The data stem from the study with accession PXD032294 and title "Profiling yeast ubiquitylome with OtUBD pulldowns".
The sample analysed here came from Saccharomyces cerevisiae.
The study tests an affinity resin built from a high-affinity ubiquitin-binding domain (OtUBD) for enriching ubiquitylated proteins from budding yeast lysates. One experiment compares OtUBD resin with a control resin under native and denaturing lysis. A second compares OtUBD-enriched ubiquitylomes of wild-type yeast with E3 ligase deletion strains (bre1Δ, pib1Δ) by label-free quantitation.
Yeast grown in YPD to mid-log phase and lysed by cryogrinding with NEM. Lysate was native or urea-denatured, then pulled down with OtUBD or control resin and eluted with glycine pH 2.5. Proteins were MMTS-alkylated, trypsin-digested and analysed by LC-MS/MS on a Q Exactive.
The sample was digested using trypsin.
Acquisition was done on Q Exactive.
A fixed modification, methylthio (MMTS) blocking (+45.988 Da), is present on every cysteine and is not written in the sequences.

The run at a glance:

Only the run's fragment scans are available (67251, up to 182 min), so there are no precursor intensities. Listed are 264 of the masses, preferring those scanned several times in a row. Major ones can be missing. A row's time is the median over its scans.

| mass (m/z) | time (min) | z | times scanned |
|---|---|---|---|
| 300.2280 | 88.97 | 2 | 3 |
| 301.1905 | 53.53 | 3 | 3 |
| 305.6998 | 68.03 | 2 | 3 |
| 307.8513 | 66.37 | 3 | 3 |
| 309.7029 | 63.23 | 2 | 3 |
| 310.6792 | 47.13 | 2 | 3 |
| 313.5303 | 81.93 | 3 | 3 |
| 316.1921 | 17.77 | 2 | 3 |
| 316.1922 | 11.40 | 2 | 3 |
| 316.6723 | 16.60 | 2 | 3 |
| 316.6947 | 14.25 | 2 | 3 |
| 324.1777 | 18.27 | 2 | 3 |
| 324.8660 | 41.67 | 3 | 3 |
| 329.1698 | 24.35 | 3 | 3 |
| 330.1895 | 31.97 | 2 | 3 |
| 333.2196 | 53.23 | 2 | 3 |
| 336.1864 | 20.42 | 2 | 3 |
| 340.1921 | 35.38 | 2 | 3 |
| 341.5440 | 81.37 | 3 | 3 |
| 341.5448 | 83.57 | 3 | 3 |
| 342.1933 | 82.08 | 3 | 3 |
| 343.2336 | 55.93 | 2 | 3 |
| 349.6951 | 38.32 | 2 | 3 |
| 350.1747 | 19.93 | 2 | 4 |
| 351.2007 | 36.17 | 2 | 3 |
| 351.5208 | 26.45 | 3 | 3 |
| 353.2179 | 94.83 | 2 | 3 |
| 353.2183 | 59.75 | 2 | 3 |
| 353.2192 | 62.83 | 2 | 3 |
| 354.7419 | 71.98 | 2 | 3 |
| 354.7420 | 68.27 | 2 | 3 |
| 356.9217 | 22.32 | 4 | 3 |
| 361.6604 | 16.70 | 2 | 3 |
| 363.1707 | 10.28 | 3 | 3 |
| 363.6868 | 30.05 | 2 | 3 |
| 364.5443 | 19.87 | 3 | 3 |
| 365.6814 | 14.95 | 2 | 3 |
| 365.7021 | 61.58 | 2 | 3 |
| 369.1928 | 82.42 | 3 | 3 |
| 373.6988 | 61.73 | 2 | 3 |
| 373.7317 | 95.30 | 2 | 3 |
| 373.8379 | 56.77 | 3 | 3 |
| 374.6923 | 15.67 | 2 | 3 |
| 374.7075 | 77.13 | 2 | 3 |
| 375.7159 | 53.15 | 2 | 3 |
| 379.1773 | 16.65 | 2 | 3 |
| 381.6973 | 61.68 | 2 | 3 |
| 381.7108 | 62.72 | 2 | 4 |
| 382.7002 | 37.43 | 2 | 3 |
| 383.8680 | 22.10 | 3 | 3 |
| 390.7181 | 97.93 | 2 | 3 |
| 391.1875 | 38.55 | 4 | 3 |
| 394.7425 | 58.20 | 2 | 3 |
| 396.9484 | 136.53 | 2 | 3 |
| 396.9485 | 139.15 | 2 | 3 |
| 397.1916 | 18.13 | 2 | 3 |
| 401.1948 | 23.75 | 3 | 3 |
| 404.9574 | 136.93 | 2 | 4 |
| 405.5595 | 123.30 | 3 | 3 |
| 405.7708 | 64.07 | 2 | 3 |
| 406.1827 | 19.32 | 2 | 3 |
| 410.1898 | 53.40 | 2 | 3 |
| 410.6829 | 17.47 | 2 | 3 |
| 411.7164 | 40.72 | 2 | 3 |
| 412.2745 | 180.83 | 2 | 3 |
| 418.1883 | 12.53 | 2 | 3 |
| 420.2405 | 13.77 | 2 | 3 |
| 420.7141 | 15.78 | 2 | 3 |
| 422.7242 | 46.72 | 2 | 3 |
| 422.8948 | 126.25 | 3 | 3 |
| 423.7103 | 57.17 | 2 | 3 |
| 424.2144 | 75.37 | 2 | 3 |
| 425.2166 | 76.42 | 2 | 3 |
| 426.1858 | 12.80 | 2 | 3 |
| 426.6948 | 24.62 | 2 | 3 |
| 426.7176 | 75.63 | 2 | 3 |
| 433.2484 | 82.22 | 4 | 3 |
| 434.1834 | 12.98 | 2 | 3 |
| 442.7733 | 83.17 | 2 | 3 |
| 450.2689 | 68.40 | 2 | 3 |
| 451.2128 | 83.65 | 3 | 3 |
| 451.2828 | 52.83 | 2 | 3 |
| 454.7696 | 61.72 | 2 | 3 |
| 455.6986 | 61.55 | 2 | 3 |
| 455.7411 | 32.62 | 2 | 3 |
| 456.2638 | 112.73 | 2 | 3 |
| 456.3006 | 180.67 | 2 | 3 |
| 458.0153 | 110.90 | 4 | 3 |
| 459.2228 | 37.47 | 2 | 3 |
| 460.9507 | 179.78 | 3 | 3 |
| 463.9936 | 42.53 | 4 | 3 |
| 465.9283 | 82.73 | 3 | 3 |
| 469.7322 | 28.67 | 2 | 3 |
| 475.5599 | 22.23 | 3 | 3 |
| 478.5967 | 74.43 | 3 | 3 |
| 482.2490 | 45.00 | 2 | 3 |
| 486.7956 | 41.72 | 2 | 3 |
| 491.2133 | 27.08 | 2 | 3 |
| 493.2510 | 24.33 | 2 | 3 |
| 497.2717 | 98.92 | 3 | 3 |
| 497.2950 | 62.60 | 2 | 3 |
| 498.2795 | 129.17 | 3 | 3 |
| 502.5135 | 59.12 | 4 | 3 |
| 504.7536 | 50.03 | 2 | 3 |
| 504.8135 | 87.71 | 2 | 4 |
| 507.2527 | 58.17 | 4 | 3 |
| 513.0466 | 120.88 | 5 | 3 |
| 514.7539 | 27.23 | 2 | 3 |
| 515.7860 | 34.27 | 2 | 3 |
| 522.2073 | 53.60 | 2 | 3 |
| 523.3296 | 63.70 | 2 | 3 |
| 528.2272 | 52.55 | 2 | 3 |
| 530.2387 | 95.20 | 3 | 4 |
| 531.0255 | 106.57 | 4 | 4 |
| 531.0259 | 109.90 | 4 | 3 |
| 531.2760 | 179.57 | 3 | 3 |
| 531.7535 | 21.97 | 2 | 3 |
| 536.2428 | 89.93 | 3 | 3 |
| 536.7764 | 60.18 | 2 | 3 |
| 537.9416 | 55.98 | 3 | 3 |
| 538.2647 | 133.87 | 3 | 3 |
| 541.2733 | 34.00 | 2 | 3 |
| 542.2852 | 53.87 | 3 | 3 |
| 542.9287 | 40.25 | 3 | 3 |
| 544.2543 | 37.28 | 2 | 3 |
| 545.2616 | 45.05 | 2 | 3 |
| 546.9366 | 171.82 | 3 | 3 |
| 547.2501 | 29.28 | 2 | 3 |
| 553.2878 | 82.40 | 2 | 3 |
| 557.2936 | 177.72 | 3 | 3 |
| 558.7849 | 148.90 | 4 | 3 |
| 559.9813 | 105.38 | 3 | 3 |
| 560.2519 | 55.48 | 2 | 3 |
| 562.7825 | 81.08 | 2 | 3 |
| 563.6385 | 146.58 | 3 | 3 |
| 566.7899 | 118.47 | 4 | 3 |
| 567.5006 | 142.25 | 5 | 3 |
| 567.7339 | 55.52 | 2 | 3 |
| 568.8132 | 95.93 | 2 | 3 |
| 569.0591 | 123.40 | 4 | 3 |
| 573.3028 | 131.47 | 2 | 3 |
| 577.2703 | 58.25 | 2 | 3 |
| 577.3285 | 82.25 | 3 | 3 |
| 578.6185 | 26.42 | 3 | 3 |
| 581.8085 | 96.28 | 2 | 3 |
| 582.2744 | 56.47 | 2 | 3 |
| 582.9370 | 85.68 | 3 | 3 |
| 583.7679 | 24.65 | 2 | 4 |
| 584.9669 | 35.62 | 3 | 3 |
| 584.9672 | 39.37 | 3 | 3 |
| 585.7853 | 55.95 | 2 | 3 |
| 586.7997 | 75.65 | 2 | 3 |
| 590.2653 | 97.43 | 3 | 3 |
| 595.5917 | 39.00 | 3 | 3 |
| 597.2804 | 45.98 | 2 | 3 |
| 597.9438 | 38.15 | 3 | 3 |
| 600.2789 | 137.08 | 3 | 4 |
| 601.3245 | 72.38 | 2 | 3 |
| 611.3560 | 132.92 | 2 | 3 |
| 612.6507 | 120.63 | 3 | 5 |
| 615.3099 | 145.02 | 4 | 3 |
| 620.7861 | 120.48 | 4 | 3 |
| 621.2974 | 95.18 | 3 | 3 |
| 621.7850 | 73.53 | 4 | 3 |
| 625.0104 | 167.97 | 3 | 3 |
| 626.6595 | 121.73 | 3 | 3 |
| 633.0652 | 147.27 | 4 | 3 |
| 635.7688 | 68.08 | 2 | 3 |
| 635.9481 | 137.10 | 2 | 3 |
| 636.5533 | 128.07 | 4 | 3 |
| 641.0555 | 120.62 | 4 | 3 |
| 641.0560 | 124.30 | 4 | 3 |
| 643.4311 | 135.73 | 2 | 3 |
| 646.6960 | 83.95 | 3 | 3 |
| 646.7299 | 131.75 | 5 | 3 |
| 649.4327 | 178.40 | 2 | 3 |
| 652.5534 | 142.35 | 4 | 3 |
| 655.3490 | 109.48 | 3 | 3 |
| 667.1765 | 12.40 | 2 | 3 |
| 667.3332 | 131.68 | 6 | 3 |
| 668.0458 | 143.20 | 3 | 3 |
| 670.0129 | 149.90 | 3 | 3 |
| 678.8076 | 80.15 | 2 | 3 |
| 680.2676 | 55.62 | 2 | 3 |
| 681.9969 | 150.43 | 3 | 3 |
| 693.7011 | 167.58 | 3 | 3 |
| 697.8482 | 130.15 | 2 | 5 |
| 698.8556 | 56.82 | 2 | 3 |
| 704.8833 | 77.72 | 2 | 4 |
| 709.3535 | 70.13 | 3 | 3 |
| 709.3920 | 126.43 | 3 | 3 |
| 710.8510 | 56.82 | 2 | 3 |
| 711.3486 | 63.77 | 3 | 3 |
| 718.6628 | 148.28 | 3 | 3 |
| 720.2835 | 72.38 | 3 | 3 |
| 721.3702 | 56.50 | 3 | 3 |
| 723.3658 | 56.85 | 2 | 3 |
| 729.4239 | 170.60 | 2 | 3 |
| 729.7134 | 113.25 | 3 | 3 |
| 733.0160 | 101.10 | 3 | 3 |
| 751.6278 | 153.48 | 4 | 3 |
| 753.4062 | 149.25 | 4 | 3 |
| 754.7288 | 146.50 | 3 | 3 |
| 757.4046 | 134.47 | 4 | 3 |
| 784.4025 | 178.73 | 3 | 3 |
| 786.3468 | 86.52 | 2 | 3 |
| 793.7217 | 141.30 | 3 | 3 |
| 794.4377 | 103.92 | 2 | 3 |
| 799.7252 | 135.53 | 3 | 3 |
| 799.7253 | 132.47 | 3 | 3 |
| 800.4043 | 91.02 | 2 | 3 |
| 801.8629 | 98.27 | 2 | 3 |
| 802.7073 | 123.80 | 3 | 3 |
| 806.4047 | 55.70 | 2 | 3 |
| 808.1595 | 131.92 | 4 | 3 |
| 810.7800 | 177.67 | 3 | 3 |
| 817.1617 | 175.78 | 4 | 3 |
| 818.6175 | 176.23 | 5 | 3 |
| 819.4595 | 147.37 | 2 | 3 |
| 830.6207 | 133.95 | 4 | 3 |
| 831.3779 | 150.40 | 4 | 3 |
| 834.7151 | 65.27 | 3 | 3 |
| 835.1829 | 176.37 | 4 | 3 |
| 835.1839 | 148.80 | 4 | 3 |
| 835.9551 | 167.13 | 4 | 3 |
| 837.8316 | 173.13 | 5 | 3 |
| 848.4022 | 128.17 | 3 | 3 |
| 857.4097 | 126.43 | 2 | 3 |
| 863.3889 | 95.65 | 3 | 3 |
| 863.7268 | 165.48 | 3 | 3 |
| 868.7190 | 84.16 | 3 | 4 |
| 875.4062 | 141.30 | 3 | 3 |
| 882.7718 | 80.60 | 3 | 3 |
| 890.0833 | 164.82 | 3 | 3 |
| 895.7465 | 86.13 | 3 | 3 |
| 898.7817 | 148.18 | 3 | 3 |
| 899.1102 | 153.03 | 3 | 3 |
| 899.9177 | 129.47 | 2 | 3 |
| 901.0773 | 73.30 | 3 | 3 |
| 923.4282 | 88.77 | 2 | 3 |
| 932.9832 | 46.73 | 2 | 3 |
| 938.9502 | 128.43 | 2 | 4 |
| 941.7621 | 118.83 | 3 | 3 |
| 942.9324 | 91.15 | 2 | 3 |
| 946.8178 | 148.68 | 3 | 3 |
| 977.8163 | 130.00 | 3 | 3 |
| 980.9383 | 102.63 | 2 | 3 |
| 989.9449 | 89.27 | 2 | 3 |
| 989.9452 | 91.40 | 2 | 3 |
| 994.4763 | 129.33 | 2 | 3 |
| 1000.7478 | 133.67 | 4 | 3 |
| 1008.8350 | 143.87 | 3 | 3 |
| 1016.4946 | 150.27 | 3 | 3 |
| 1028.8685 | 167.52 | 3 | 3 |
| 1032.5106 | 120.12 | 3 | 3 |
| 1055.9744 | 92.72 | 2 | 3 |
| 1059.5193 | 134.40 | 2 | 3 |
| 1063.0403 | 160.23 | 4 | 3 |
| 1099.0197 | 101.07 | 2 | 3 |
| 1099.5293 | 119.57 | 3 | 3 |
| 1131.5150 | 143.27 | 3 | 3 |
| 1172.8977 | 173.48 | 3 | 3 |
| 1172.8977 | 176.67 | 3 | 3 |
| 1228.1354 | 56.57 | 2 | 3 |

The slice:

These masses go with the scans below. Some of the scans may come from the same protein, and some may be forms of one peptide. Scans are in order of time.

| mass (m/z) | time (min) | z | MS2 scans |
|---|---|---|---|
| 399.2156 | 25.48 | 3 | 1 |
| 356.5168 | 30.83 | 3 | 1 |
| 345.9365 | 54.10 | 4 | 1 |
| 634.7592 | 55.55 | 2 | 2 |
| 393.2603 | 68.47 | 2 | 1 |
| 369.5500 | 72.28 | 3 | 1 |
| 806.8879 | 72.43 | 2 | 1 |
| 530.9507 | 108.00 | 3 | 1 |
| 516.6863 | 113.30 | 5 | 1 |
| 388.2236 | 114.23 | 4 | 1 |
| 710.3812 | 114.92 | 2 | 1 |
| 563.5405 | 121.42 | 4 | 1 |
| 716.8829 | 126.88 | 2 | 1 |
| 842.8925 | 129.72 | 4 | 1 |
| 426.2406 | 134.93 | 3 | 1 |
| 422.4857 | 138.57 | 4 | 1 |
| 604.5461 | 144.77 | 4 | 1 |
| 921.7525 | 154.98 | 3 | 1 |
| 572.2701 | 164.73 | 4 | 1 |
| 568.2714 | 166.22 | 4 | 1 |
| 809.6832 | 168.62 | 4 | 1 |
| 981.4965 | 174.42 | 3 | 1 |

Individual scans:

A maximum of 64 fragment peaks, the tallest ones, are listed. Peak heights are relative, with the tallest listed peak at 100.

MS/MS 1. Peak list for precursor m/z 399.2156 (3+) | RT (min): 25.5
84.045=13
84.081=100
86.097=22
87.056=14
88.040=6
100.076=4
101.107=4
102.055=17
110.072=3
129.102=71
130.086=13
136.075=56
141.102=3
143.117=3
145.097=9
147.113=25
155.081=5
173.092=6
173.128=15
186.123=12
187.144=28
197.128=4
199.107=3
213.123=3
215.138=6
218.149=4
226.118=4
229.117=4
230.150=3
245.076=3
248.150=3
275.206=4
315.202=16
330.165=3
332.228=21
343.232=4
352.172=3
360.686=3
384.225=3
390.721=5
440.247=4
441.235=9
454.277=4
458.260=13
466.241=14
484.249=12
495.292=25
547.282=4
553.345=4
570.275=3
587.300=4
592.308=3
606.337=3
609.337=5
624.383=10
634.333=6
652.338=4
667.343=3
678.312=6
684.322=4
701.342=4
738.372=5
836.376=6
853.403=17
Peaks accounted for: {"E-H2O immonium": 84.045, "K-NH3 immonium": 84.081, "L/I immonium": 86.097, "N immonium": 87.056, "D immonium": 88.040, "a1": 101.107, "E immonium": 102.055, "y1-H2O": 129.102, "y1-NH3": 130.086, "Y immonium": 136.075, "y1": 147.113, "b2-NH3": 213.123, "b2": 230.150, "y4²⁺": 248.150, "y2": 275.206, "y3-NH3": 315.202, "int(TLD)": 330.165, "y3": 332.228, "b3": 343.232, "y6-H2O²⁺": 360.686, "b4-H2O": 440.247, "b4-NH3": 441.235, "b4": 458.260, "y4": 495.292, "b5-NH3": 570.275, "b5": 587.300, "y5-NH3": 592.308, "y5": 609.337, "b6-NH3": 684.322, "b6": 701.342, "y6": 738.372, "y7-NH3": 836.376, "y7": 853.403}
Top hit: KTLDENYGKK (prob. 0.99)
Protein: Farnesyl pyrophosphate synthase (ERG20, P08524)

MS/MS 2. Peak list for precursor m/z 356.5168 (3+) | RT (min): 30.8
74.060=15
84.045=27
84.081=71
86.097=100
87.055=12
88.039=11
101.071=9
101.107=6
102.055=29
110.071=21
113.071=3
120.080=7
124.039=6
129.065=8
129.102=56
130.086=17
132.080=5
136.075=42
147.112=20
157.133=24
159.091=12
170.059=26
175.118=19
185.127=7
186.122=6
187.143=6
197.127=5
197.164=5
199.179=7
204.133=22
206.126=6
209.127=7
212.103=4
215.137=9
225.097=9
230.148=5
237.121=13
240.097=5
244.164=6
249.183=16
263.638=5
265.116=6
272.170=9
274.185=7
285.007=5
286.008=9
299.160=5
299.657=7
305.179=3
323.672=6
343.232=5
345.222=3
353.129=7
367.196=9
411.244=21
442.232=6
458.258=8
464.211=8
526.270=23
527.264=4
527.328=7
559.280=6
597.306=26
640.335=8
Relative to scan 1, the neutral mass is about 128.10 Da lighter. The peaks in common include that scan's b2, b3, b4 and y1. Shifted by that mass: that scan's y3 to 204.133 (y2 here), y4 to 367.196 (y3 here).
Peaks accounted for: {"y1²⁺": 74.060, "E-H2O immonium": 84.045, "K-NH3 immonium": 84.081, "L/I immonium": 86.097, "N immonium": 87.055, "D immonium": 88.039, "a1": 101.107, "E immonium": 102.055, "y1-H2O": 129.102, "y1-NH3": 130.086, "Y immonium": 136.075, "y1": 147.112, "y2-H2O": 186.122, "y2": 204.133, "b2": 230.148, "b3": 343.232, "y3": 367.196, "b4": 458.258, "y4-NH3": 464.211}
Top hit: KTLDENYGK (prob. 0.99)
Protein: Farnesyl pyrophosphate synthase (ERG20, P08524)

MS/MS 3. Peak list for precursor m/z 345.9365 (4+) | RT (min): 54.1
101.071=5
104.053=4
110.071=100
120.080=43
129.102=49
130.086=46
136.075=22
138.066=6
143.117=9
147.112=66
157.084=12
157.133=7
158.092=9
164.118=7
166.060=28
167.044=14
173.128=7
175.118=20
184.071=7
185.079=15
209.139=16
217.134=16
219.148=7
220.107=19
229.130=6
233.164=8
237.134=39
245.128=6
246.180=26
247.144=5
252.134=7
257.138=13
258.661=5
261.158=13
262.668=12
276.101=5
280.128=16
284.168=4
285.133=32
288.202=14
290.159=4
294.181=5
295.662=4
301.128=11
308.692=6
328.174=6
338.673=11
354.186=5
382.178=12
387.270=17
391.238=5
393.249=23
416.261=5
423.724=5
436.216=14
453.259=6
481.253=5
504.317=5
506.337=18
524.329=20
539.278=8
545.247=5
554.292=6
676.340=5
Peaks accounted for: {"H immonium": 110.071, "F immonium": 120.080, "y1-H2O": 129.102, "y1-NH3": 130.086, "Y immonium": 136.075, "y1": 147.112, "y2": 294.181, "y6²⁺": 338.673, "y8²⁺": 423.724, "b4": 436.216, "y5": 539.278, "y6": 676.340}
Top hit: KGSYVGIHSTGFK (prob. 0.99)
Protein: ATP-dependent RNA helicase SUB2 (SUB2, Q07478)

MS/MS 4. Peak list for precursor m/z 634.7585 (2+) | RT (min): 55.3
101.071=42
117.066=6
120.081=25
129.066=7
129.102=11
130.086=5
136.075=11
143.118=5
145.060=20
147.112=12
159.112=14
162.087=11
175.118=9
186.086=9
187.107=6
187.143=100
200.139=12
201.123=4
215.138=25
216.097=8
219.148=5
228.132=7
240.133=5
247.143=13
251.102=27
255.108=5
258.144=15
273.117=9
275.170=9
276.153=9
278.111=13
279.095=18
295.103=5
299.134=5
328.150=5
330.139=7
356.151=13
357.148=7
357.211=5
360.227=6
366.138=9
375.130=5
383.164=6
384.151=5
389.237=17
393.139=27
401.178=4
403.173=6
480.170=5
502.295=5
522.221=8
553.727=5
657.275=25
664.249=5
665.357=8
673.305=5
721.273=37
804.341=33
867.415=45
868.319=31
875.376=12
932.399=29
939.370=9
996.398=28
Peaks accounted for: {"y1": 175.118, "b3-H2O": 255.108, "b3": 273.117, "y9": 996.398}
Top hit: TGNAMDTSNSDR (prob. 0.60); else something else (prob. 0.40)
Protein: Transcription factor CSR2 (CSR2, Q12734), if the peptide is right

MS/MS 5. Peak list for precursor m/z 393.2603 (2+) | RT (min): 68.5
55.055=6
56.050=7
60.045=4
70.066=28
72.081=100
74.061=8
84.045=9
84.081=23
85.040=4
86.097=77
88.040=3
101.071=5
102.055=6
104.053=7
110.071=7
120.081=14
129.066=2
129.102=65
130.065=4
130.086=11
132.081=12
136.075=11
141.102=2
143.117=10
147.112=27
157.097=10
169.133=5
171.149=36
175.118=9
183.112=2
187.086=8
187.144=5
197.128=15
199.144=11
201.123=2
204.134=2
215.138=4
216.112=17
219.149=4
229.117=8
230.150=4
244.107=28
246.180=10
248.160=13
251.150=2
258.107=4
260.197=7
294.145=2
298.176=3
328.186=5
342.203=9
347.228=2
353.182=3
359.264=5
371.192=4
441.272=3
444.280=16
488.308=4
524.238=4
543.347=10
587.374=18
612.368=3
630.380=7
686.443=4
Peaks accounted for: {"V immonium": 72.081, "E-H2O immonium": 84.045, "K-NH3 immonium": 84.081, "L/I immonium": 86.097, "E immonium": 102.055, "y1-H2O": 129.102, "y1-NH3": 130.086, "y1": 147.112, "a2": 171.149, "b2": 199.144, "int(VE-CO)": 201.123, "int(VE)": 229.117, "y2": 246.180, "int(VVE)": 328.186, "int(VEI)": 342.203, "y3": 359.264, "int(VVEI)": 441.272, "y4": 488.308, "y5": 587.374, "y6": 686.443}
Top hit: VVVEIVK (prob. 0.99)
Protein: Vacuolar ATPase assembly protein VMA22 (VMA22, P38784)

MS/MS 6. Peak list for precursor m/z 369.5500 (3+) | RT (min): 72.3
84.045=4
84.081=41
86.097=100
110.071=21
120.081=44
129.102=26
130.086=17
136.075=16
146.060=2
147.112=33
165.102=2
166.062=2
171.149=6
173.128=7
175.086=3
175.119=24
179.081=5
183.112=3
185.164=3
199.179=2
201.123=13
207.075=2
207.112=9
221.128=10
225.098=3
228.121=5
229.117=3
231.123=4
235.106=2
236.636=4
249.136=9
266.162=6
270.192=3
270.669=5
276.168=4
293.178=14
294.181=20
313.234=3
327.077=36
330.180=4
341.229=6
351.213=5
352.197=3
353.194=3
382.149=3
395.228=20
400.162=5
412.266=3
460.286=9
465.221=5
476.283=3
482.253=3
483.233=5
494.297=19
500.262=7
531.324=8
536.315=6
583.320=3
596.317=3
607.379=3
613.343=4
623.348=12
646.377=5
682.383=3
Peaks accounted for: {"K-NH3 immonium": 84.081, "L/I immonium": 86.097, "H immonium": 110.071, "F immonium": 120.081, "y1-H2O": 129.102, "y1-NH3": 130.086, "y1": 147.112, "int(VT-CO)": 173.128, "int(VT-H2O)": 183.112, "int(VT)": 201.123, "int(SF-CO)": 207.112, "int(HS)": 225.098, "int(SF)": 235.106, "b2-NH3": 249.136, "b2": 266.162, "y2-H2O": 276.168, "y2": 294.181, "b3": 353.194, "y3": 395.228, "y4-H2O": 476.283, "b4-H2O": 482.253, "b4-NH3": 483.233, "y4": 494.297, "b4": 500.262, "b5-NH3": 596.317, "y5": 607.379, "b5": 613.343}
Top hit: KHSFIVTFK (prob. 0.99)
Protein: Farnesyl pyrophosphate synthase (ERG20, P08524)

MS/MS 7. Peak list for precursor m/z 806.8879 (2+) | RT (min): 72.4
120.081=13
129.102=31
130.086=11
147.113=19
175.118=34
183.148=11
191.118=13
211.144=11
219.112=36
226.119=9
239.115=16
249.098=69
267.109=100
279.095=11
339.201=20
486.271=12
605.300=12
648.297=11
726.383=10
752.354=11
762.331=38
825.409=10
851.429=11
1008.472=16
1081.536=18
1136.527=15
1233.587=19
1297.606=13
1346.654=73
Peaks accounted for: {"F immonium": 120.081, "y1-H2O": 129.102, "y1-NH3": 130.086, "y1": 147.113, "int(PI-CO)": 183.148, "int(PI)": 211.144, "a2": 239.115, "b2-H2O": 249.098, "b2": 267.109, "int(PIQ)": 339.201, "int(PIQF)": 486.271, "b5": 605.300, "y6": 648.297, "y7": 762.331, "b7": 851.429, "y9": 1008.472, "y10": 1136.527, "y12": 1346.654}
Top hit: [Acetyl]-SHPIQFVNANNSDK (prob. 0.90)
Protein: U2 snRNP component HSH155 (HSH155, P49955)

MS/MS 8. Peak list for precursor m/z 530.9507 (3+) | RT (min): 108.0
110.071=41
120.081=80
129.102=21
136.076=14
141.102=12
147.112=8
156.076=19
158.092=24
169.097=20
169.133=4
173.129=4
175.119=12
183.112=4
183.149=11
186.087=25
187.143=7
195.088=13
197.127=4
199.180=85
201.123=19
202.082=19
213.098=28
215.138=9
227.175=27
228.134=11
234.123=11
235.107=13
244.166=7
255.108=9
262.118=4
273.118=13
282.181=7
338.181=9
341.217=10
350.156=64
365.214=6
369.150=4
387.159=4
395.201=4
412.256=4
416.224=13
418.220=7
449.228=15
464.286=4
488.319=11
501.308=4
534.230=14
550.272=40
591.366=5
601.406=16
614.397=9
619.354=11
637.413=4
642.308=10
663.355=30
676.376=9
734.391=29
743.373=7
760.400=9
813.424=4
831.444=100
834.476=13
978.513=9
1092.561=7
Peaks accounted for: {"H immonium": 110.071, "F immonium": 120.081, "int(PA-CO)": 141.102, "y1": 156.076, "int(NA-CO)": 158.092, "int(PA)": 169.097, "int(TV-CO)": 173.129, "int(TV-H2O)": 183.112, "int(NA)": 186.087, "int(IT-CO)": 187.143, "y2-H2O": 195.088, "int(IT-H2O)": 197.127, "a2": 199.180, "int(TV)": 201.123, "int(SN)": 202.082, "y2": 213.098, "int(IT)": 215.138, "b2": 227.175, "int(LN)": 228.134, "int(NF-CO)": 234.123, "int(NAS-H2O)": 255.108, "int(NF)": 262.118, "int(NAS)": 273.118, "int(PAI)": 282.181, "int(TVH)": 338.181, "b3": 341.217, "y3": 350.156, "int(NASN)": 387.159, "int(TVHG)": 395.201, "b4": 412.256, "y8²⁺": 416.224, "y4": 449.228, "y5": 550.272, "int(PAITVH)": 619.354, "y6": 663.355, "y7": 734.391, "b7-NH3": 743.373, "b7": 760.400, "y8": 831.444, "y9": 978.513, "y10": 1092.561}
Top hit: LLNASNFPAITVHGH (prob. 0.99)
Protein: ATP-dependent RNA helicase SUB2 (SUB2, Q07478)

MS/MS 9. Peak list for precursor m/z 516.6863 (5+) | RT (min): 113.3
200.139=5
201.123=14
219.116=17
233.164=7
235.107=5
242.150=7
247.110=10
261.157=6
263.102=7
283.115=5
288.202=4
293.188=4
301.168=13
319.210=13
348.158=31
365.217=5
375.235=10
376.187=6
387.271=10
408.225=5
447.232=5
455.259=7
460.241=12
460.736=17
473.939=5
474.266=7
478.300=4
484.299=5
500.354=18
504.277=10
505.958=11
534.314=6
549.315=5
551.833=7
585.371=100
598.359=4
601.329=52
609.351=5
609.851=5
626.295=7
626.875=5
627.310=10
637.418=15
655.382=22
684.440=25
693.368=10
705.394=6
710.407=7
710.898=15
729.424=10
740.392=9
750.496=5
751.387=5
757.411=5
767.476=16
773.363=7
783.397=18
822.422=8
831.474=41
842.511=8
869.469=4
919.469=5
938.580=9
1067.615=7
Peaks accounted for: {"y5²⁺": 301.168, "y6²⁺": 365.217, "y3": 375.235, "y8²⁺": 478.300, "y4": 504.277, "y9²⁺": 551.833, "y5": 601.329, "y10²⁺": 609.351, "y10²⁺+i": 609.851, "b7": 705.394, "y6": 729.424, "y7": 842.511, "y15²⁺": 869.469}
Top hit: KGSYVGIHSTGFKDFLLKPELSR (prob. 0.90)
Protein: ATP-dependent RNA helicase SUB2 (SUB2, Q07478)

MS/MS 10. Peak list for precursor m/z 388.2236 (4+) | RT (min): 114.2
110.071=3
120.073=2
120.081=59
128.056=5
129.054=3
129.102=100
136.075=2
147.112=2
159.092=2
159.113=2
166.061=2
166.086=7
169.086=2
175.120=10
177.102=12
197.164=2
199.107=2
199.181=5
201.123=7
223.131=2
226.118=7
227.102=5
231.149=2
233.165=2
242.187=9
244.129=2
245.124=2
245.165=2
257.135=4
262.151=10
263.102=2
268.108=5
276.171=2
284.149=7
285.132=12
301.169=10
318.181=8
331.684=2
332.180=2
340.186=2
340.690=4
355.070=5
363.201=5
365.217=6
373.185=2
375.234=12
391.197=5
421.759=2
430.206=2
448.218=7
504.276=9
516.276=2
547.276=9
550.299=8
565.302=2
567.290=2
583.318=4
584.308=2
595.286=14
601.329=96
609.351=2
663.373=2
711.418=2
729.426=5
Relative to scan 9, this peptide measures about 1029.53 Da lighter. The peaks in common include scan 9's y3, y4, y5, y5²⁺, y6, y6²⁺ and y10²⁺.
Peaks accounted for: {"F immonium": 120.081, "y1": 175.120, "a2": 177.102, "int(PE-CO)": 199.107, "int(LS)": 201.123, "int(PE)": 227.102, "int(LK)": 242.187, "y4-NH3²⁺": 244.129, "y2-NH3": 245.124, "y2": 262.151, "int(DF)": 263.102, "int(FK)": 276.171, "y5²⁺": 301.169, "int(PEL)": 340.186, "y6²⁺": 365.217, "y3": 375.234, "int(FKD)": 391.197, "y7²⁺": 421.759, "b4-H2O": 430.206, "b4": 448.218, "y4": 504.276, "a5": 567.290, "y5-H2O": 583.318, "y5-NH3": 584.308, "b5": 595.286, "y5": 601.329, "y10²⁺": 609.351, "y6-H2O": 711.418, "y6": 729.426}
Top hit: GFKDFLLKPELSR (prob. 0.99)
Protein: ATP-dependent RNA helicase SUB2 (SUB2, Q07478)

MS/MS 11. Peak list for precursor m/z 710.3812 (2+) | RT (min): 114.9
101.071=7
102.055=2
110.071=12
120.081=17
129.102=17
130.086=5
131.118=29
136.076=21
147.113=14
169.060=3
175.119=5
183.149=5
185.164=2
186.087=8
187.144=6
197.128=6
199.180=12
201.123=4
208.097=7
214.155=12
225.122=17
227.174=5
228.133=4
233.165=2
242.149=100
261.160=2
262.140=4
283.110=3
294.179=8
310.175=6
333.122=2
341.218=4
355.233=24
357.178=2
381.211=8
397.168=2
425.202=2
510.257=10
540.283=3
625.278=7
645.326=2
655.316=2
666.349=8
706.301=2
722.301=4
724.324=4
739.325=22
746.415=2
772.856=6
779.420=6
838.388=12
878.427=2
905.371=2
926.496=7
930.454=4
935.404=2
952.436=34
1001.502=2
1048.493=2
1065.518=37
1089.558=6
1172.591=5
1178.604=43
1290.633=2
Peaks accounted for: {"Q immonium": 101.071, "E immonium": 102.055, "F immonium": 120.081, "y1-H2O": 129.102, "y1-NH3": 130.086, "y1": 147.113, "int(IL-CO)": 199.180, "a2": 214.155, "b2-NH3": 225.122, "int(IL)": 227.174, "int(LN)": 228.133, "b2": 242.149, "y2": 294.179, "int(ILN)": 341.218, "b3": 355.233, "y3": 381.211, "y4": 510.257, "y5": 625.278, "y11-NH3²⁺": 645.326, "y6-NH3": 722.301, "y6": 739.325, "y7": 838.388, "y8-NH3": 935.404, "y8": 952.436, "y9-NH3": 1048.493, "y9": 1065.518, "y10": 1178.604}
Top hit: LQILNVNDESFK (prob. 0.90)
Protein: Nucleoporin NUP120 (NUP120, P35729)

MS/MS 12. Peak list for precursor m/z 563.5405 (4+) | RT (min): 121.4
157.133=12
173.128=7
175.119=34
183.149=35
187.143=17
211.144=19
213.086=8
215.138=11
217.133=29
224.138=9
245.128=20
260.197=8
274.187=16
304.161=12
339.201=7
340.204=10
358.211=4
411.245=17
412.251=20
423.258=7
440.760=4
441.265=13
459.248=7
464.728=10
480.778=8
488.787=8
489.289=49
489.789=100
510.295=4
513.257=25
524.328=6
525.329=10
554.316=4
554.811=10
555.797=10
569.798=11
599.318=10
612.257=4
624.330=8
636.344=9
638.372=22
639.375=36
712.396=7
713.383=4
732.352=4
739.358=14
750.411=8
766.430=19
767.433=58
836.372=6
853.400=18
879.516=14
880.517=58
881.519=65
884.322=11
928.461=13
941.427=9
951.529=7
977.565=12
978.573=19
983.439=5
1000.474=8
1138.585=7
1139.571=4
Peaks accounted for: {"b2-NH3": 211.144, "y2": 260.197, "y5-NH3²⁺": 304.161, "y3": 423.258, "b8²⁺": 464.728, "y4": 510.295, "b9²⁺": 513.257, "b10²⁺": 569.798, "y5": 624.330, "b6": 636.344, "y6": 739.358, "y7-NH3": 836.372, "y7": 853.400, "b8": 928.461, "y8-NH3": 983.439, "y8": 1000.474, "b10": 1138.585}
Top hit: KVDGVHYEPLLFNDNSYLK (prob. 0.99)
Protein: Nucleoporin NUP120 (NUP120, P35729)

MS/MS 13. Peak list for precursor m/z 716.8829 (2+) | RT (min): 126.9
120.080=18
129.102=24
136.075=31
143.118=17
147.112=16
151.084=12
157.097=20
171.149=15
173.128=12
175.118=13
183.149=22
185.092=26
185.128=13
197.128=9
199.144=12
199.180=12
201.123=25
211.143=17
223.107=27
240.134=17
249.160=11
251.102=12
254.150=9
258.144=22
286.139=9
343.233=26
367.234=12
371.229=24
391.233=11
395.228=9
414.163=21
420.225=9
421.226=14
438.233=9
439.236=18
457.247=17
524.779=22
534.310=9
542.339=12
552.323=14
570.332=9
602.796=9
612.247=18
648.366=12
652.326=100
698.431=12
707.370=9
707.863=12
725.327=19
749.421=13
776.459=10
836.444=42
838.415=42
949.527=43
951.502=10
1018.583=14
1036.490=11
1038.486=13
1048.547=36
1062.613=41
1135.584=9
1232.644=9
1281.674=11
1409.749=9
Peaks accounted for: {"y1-H2O": 129.102, "y1": 147.112, "a2": 173.128, "b2": 201.123, "int(PSPI)": 395.228, "y10²⁺": 524.779, "y6": 612.247, "y7": 725.327, "y8": 838.415, "y9": 951.502, "y10": 1048.547, "b11-H2O": 1062.613, "y11": 1135.584, "y12": 1232.644}
Top hit: LSPSPILLTSAGCK (prob. 0.99)
Protein: Mediator of RNA polymerase II transcription subunit 5 (NUT1, P53114)

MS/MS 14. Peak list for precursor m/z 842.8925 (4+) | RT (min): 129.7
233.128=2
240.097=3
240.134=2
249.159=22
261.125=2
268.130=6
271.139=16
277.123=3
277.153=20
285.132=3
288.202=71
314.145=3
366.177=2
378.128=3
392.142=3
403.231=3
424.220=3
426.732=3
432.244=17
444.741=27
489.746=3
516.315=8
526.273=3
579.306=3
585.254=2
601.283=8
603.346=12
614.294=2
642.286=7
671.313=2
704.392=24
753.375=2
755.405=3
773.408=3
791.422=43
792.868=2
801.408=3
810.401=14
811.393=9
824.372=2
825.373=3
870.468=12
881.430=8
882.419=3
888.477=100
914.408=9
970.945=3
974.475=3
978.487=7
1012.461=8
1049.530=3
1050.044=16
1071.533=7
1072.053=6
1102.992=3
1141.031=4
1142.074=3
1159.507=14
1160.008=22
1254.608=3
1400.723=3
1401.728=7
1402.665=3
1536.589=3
Peaks accounted for: {"int(YP-CO)": 233.128, "a2": 249.159, "int(YP)": 261.125, "b2": 277.153, "y2": 288.202, "int(FDD)": 378.128, "y3": 403.231, "b3": 424.220, "y8²⁺": 444.741, "y4": 516.315, "y9²⁺": 526.273, "int(PSTSLD)": 601.283, "y5": 603.346, "y6": 704.392, "y7-H2O": 773.408, "y7": 791.422, "y8-H2O": 870.468, "y8": 888.477, "b15²⁺": 914.408, "b16²⁺": 970.945, "b8": 1012.461, "b19²⁺": 1159.507, "b19²⁺+i": 1160.008, "b10": 1254.608}
Top hit: IYFTEKDDNKTNNEDLFDDYPSTSLDIR (prob. 0.99)
Protein: Mediator of RNA polymerase II transcription subunit 5 (NUT1, P53114)

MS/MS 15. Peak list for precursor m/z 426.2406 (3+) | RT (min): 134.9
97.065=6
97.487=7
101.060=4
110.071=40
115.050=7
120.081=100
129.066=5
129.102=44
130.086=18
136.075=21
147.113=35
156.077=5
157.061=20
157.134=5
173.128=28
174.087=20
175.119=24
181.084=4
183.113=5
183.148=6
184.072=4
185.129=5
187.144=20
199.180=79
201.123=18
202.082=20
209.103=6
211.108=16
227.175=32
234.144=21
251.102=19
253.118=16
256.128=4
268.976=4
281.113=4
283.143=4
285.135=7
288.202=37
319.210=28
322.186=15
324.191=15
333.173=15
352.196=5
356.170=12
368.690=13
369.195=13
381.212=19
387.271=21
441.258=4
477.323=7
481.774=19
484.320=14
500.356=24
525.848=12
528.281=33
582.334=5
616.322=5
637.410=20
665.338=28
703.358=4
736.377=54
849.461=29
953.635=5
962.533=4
Peaks accounted for: {"H immonium": 110.071, "F immonium": 120.081, "y1-H2O": 129.102, "y1-NH3": 130.086, "y1": 147.113, "int(LA-CO)": 157.134, "int(SL-CO)": 173.128, "a2": 174.087, "int(SL-H2O)": 183.113, "b2-H2O": 184.072, "int(LA)": 185.129, "int(LL-CO)": 199.180, "int(SL)": 201.123, "b2": 202.082, "int(AH)": 209.103, "int(LL)": 227.175, "y2": 234.144, "y4-NH3²⁺": 256.128, "int(HF)": 285.135, "int(LAH)": 322.186, "y5²⁺": 333.173, "int(AHF)": 356.170, "y6²⁺": 368.690, "y3": 381.212, "y8²⁺": 481.774, "y4": 528.281, "y5": 665.338, "y6": 736.377, "y7": 849.461, "y8": 962.533}
Top hit: NSLLLAHFFSK (prob. 0.99)
Protein: Mediator of RNA polymerase II transcription subunit 5 (NUT1, P53114)

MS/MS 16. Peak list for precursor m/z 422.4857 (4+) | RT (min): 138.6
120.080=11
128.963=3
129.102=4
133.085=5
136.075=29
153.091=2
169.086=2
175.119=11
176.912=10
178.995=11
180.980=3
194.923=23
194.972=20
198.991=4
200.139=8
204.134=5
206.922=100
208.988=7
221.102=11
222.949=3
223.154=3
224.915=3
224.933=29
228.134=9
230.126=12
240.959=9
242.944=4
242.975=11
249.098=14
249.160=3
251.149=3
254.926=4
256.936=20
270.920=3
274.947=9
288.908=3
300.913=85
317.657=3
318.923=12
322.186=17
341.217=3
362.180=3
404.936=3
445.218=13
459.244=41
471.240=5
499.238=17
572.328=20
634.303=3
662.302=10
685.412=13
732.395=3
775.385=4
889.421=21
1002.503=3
Peaks accounted for: {"F immonium": 120.080, "Y immonium": 136.075, "y1": 175.119, "a2": 221.102, "y3²⁺": 230.126, "b2": 249.098, "y2": 322.186, "int(LNL)": 341.217, "b3": 362.180, "b7²⁺": 445.218, "y3": 459.244, "b4": 499.238, "y4": 572.328, "a5": 634.303, "b5": 662.302, "y5": 685.412, "b6": 775.385, "b7": 889.421, "b8": 1002.503}
Top hit: [Gln->pyro-Glu]-QHIHYLNLLIHFR (prob. 0.99)
Protein: Nucleoporin NUP120 (NUP120, P35729)

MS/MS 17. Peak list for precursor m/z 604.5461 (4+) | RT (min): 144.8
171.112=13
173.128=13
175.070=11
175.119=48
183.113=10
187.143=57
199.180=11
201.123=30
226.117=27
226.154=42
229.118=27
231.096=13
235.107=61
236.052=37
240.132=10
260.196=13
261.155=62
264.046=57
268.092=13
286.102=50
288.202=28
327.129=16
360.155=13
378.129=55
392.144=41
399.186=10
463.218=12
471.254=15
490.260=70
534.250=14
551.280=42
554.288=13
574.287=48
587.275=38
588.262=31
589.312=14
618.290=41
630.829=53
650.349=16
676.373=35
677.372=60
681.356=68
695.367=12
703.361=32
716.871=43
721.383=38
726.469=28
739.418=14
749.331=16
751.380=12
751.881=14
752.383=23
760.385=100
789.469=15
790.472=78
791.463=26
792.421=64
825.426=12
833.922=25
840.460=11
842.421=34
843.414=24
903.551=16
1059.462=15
Peaks accounted for: {"y1": 175.119, "b2-H2O": 226.117, "b4": 471.254, "y4": 534.250, "b5-CH4SO": 554.288, "y9²⁺": 574.287, "b5": 618.290, "y10²⁺": 630.829, "y11²⁺": 681.356, "y12²⁺": 716.871, "b6": 749.331, "y13-H2O²⁺": 751.380, "y13-NH3²⁺": 751.881, "y13-NH3²⁺+i": 752.383, "y13²⁺": 760.385, "y14²⁺": 833.922}
Top hit: DKQVM[Oxidation]MFSATLSQEIRPICR (prob. 0.95)
Protein: ATP-dependent RNA helicase SUB2 (SUB2, Q07478)

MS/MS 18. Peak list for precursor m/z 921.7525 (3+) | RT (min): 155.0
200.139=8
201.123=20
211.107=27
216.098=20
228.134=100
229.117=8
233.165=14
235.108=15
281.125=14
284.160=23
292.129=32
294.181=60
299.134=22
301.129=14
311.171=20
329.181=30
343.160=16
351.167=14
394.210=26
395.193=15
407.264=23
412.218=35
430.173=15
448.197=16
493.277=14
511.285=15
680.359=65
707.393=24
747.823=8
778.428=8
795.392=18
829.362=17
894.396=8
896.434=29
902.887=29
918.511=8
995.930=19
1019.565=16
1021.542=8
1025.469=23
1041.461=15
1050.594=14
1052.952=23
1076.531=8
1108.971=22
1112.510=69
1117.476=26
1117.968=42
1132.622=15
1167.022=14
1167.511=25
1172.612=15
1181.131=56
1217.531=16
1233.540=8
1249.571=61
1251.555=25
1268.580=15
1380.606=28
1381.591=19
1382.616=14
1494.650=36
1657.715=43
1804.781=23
Peaks accounted for: {"a2": 200.139, "int(TV)": 201.123, "b2-NH3": 211.107, "int(NT)": 216.098, "b2": 228.134, "int(VE)": 229.117, "y2": 294.181, "int(NW)": 301.129, "b3-H2O": 311.171, "b3": 329.181, "int(VEN)": 343.160, "y3": 407.264, "b4-H2O": 412.218, "int(ENW)": 430.173, "int(NWF)": 448.197, "b5-H2O": 511.285, "y6": 680.359, "y13²⁺": 747.823, "y7": 795.392, "y14²⁺": 829.362, "y8": 896.434, "y15²⁺": 902.887, "y16²⁺": 995.930, "y9": 1025.469, "y17²⁺": 1052.952, "y18-NH3²⁺": 1108.971, "y10": 1112.510, "y18²⁺": 1117.476, "y19²⁺": 1167.022, "y20²⁺": 1217.531, "y11": 1249.571, "b10-NH3": 1251.555, "b10": 1268.580, "y12": 1380.606, "y13": 1494.650, "y14": 1657.715, "y15": 1804.781}
Top hit: LNTTVENWFYNMHSETDGSELFK selected as M+1 (prob. 0.99)
Protein: Nucleoporin NUP120 (NUP120, P35729)

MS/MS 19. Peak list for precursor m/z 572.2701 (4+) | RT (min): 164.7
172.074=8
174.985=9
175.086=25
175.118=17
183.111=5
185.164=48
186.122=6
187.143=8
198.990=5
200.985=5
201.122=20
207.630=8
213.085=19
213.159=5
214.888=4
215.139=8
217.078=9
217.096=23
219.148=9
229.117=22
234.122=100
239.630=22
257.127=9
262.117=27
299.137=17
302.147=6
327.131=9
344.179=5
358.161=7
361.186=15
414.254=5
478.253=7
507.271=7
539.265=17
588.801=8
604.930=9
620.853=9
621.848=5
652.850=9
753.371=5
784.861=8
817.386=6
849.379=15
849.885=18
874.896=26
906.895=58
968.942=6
Peaks accounted for: {"y1": 175.118, "int(VI-CO)": 185.164, "int(ID-CO)": 201.122, "y3-CH4SO²⁺": 207.630, "int(VI)": 213.159, "int(ID)": 229.117, "a2": 234.122, "y3²⁺": 239.630, "b2": 262.117, "int(IDE)": 358.161, "b3": 361.186, "y3-CH4SO": 414.254, "y3": 478.253, "y8-CH4SO²⁺": 507.271, "y8²⁺": 539.265, "y9²⁺": 588.801, "y14³⁺": 604.930, "y10-CH4SO²⁺": 620.853, "y10²⁺": 652.850, "y12²⁺": 784.861, "y6-H2O": 817.386, "y13²⁺": 849.379, "y13²⁺+i": 849.885, "y14-CH4SO²⁺": 874.896, "y14²⁺": 906.895}
Top hit: NFVIDECDKVLEELDM[Oxidation]RR (prob. 0.99)
Protein: ATP-dependent RNA helicase SUB2 (SUB2, Q07478)

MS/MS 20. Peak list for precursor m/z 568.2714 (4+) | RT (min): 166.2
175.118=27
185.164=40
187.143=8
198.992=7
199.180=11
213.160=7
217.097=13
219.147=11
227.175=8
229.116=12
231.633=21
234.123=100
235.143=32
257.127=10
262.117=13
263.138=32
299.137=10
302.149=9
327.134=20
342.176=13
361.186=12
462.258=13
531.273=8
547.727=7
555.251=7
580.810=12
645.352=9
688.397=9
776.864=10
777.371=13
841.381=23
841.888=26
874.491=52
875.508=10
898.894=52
Against scan 19, the neutral mass is about 15.99 Da lighter. Recurring here: scan 19's b2, b3 and y1. Moved by the same mass, divided by the ion's charge: scan 19's y3 to 462.258, y3²⁺ to 231.633, y8²⁺ to 531.273, y9²⁺ to 580.810, y12²⁺ to 776.864.
Peaks accounted for: {"y1": 175.118, "int(VI-CO)": 185.164, "int(VI)": 213.160, "int(ID)": 229.116, "y3²⁺": 231.633, "a2": 234.123, "b2": 262.117, "b3": 361.186, "y3": 462.258, "y8²⁺": 531.273, "y9²⁺": 580.810, "y12²⁺": 776.864, "y12²⁺+i": 777.371, "y13²⁺": 841.381, "y13²⁺+i": 841.888, "y14²⁺": 898.894}
Top hit: NFVIDECDKVLEELDMRR (prob. 0.99)
Protein: ATP-dependent RNA helicase SUB2 (SUB2, Q07478)

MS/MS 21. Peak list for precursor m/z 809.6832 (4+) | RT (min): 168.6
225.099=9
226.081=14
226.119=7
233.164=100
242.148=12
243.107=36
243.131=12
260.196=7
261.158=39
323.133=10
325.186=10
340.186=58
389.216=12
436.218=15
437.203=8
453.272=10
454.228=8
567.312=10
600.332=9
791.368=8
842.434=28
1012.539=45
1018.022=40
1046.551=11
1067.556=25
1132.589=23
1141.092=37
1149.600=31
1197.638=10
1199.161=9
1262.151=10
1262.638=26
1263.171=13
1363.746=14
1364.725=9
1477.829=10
Peaks accounted for: {"a2": 233.164, "int(LQ)": 242.148, "int(QN)": 243.107, "int(LE)": 243.131, "y2": 260.196, "b2": 261.158, "int(NPL)": 325.186, "int(PLE)": 340.186, "b3": 389.216, "int(PLEI)": 453.272, "int(NPLE)": 454.228, "int(PLEIF)": 600.332, "b7": 842.434, "y8": 1012.539, "y17²⁺": 1018.022, "y18²⁺": 1067.556, "b20²⁺": 1141.092, "y9": 1149.600, "b21²⁺": 1197.638, "y21²⁺": 1262.151}
Top hit: FLQNPLEIFVDDEAKLTLHGLQQYYIK (prob. 0.90)
Protein: ATP-dependent RNA helicase SUB2 (SUB2, Q07478)

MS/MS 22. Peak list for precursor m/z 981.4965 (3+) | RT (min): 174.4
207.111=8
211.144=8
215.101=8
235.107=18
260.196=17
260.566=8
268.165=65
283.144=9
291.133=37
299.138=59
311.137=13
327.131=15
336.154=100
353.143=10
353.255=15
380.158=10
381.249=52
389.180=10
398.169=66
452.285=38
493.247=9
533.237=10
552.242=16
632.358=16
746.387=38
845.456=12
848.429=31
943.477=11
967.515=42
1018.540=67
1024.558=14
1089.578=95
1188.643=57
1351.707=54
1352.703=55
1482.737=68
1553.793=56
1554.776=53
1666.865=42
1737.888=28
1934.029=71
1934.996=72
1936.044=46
Peaks accounted for: {"int(AY-CO)": 207.111, "int(LP)": 211.144, "int(AY)": 235.107, "y2": 260.196, "int(PVA)": 268.165, "int(FY-CO)": 283.144, "int(YY-CO)": 299.138, "int(FY)": 311.137, "int(YY)": 327.131, "b3": 336.154, "int(LPVA)": 381.249, "int(AYY)": 398.169, "int(PVALA)": 452.285, "y5": 632.358, "y7": 848.429, "y18²⁺": 967.515, "y9": 1018.540, "y10": 1089.578, "y11": 1188.643, "y12": 1351.707, "y12+i": 1352.703, "y13": 1482.737, "y14": 1553.793, "y15": 1666.865, "y16": 1737.888, "y18": 1934.029}
Top hit: TAYYSFYLPVALAMYVAGITDEKDLK (prob. 0.99)
Protein: Farnesyl pyrophosphate synthase (ERG20, P08524)

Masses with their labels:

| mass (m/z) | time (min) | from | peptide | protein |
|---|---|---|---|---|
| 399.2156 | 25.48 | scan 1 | KTLDENYGKK | ERG20 |
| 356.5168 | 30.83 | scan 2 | KTLDENYGK | ERG20 |
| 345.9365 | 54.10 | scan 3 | KGSYVGIHSTGFK | SUB2 |
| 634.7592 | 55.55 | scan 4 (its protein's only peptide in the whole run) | TGNAMDTSNSDR (uncertain) | CSR2, if the peptide is right (rests on one peptide) |
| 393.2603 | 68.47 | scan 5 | VVVEIVK | VMA22 |
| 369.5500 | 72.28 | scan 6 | KHSFIVTFK | ERG20 |
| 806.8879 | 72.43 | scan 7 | [Acetyl]-SHPIQFVNANNSDK | HSH155 |
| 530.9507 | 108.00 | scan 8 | LLNASNFPAITVHGH | SUB2 |
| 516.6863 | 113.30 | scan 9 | KGSYVGIHSTGFKDFLLKPELSR | SUB2 |
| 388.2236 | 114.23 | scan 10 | GFKDFLLKPELSR | SUB2 |
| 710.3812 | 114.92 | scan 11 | LQILNVNDESFK | NUP120 |
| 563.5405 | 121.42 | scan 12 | KVDGVHYEPLLFNDNSYLK | NUP120 |
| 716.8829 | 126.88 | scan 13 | LSPSPILLTSAGCK | NUT1 |
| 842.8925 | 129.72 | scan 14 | IYFTEKDDNKTNNEDLFDDYPSTSLDIR | NUT1 |
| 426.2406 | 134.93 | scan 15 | NSLLLAHFFSK | NUT1 |
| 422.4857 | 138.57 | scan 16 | [Gln->pyro-Glu]-QHIHYLNLLIHFR | NUP120 |
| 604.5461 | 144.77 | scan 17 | DKQVM[Oxidation]MFSATLSQEIRPICR | SUB2 |
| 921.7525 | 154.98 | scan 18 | LNTTVENWFYNMHSETDGSELFK selected as M+1 | NUP120 |
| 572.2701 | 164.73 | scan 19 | NFVIDECDKVLEELDM[Oxidation]RR | SUB2 |
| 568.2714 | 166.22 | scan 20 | NFVIDECDKVLEELDMRR | SUB2 |
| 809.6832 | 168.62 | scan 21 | FLQNPLEIFVDDEAKLTLHGLQQYYIK | SUB2 |
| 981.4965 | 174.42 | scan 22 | TAYYSFYLPVALAMYVAGITDEKDLK | ERG20 |

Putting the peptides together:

- Scans 1, 2, 6 and 22: 4 peptides of Farnesyl pyrophosphate synthase (ERG20, P08524). These scans cover residues 189-223 and 281-290 of its 352 residues.
- Scans 3, 8, 9, 10, 17, 19, 20 and 21: 7 peptides of ATP-dependent RNA helicase SUB2 (SUB2, Q07478). These scans cover residues 53-75, 211-228, 240-259, 261-287 and 325-339 of its 446 residues.
- Scans 11, 12, 16 and 18: 4 peptides of Nucleoporin NUP120 (NUP120, P35729). These scans cover residues 188-206, 363-374, 486-508 and 868-880 of its 1037 residues.
- Scans 13, 14 and 15: 3 peptides of Mediator of RNA polymerase II transcription subunit 5 (NUT1, P53114). These scans cover residues 130-140, 195-208 and 413-440 of its 1132 residues.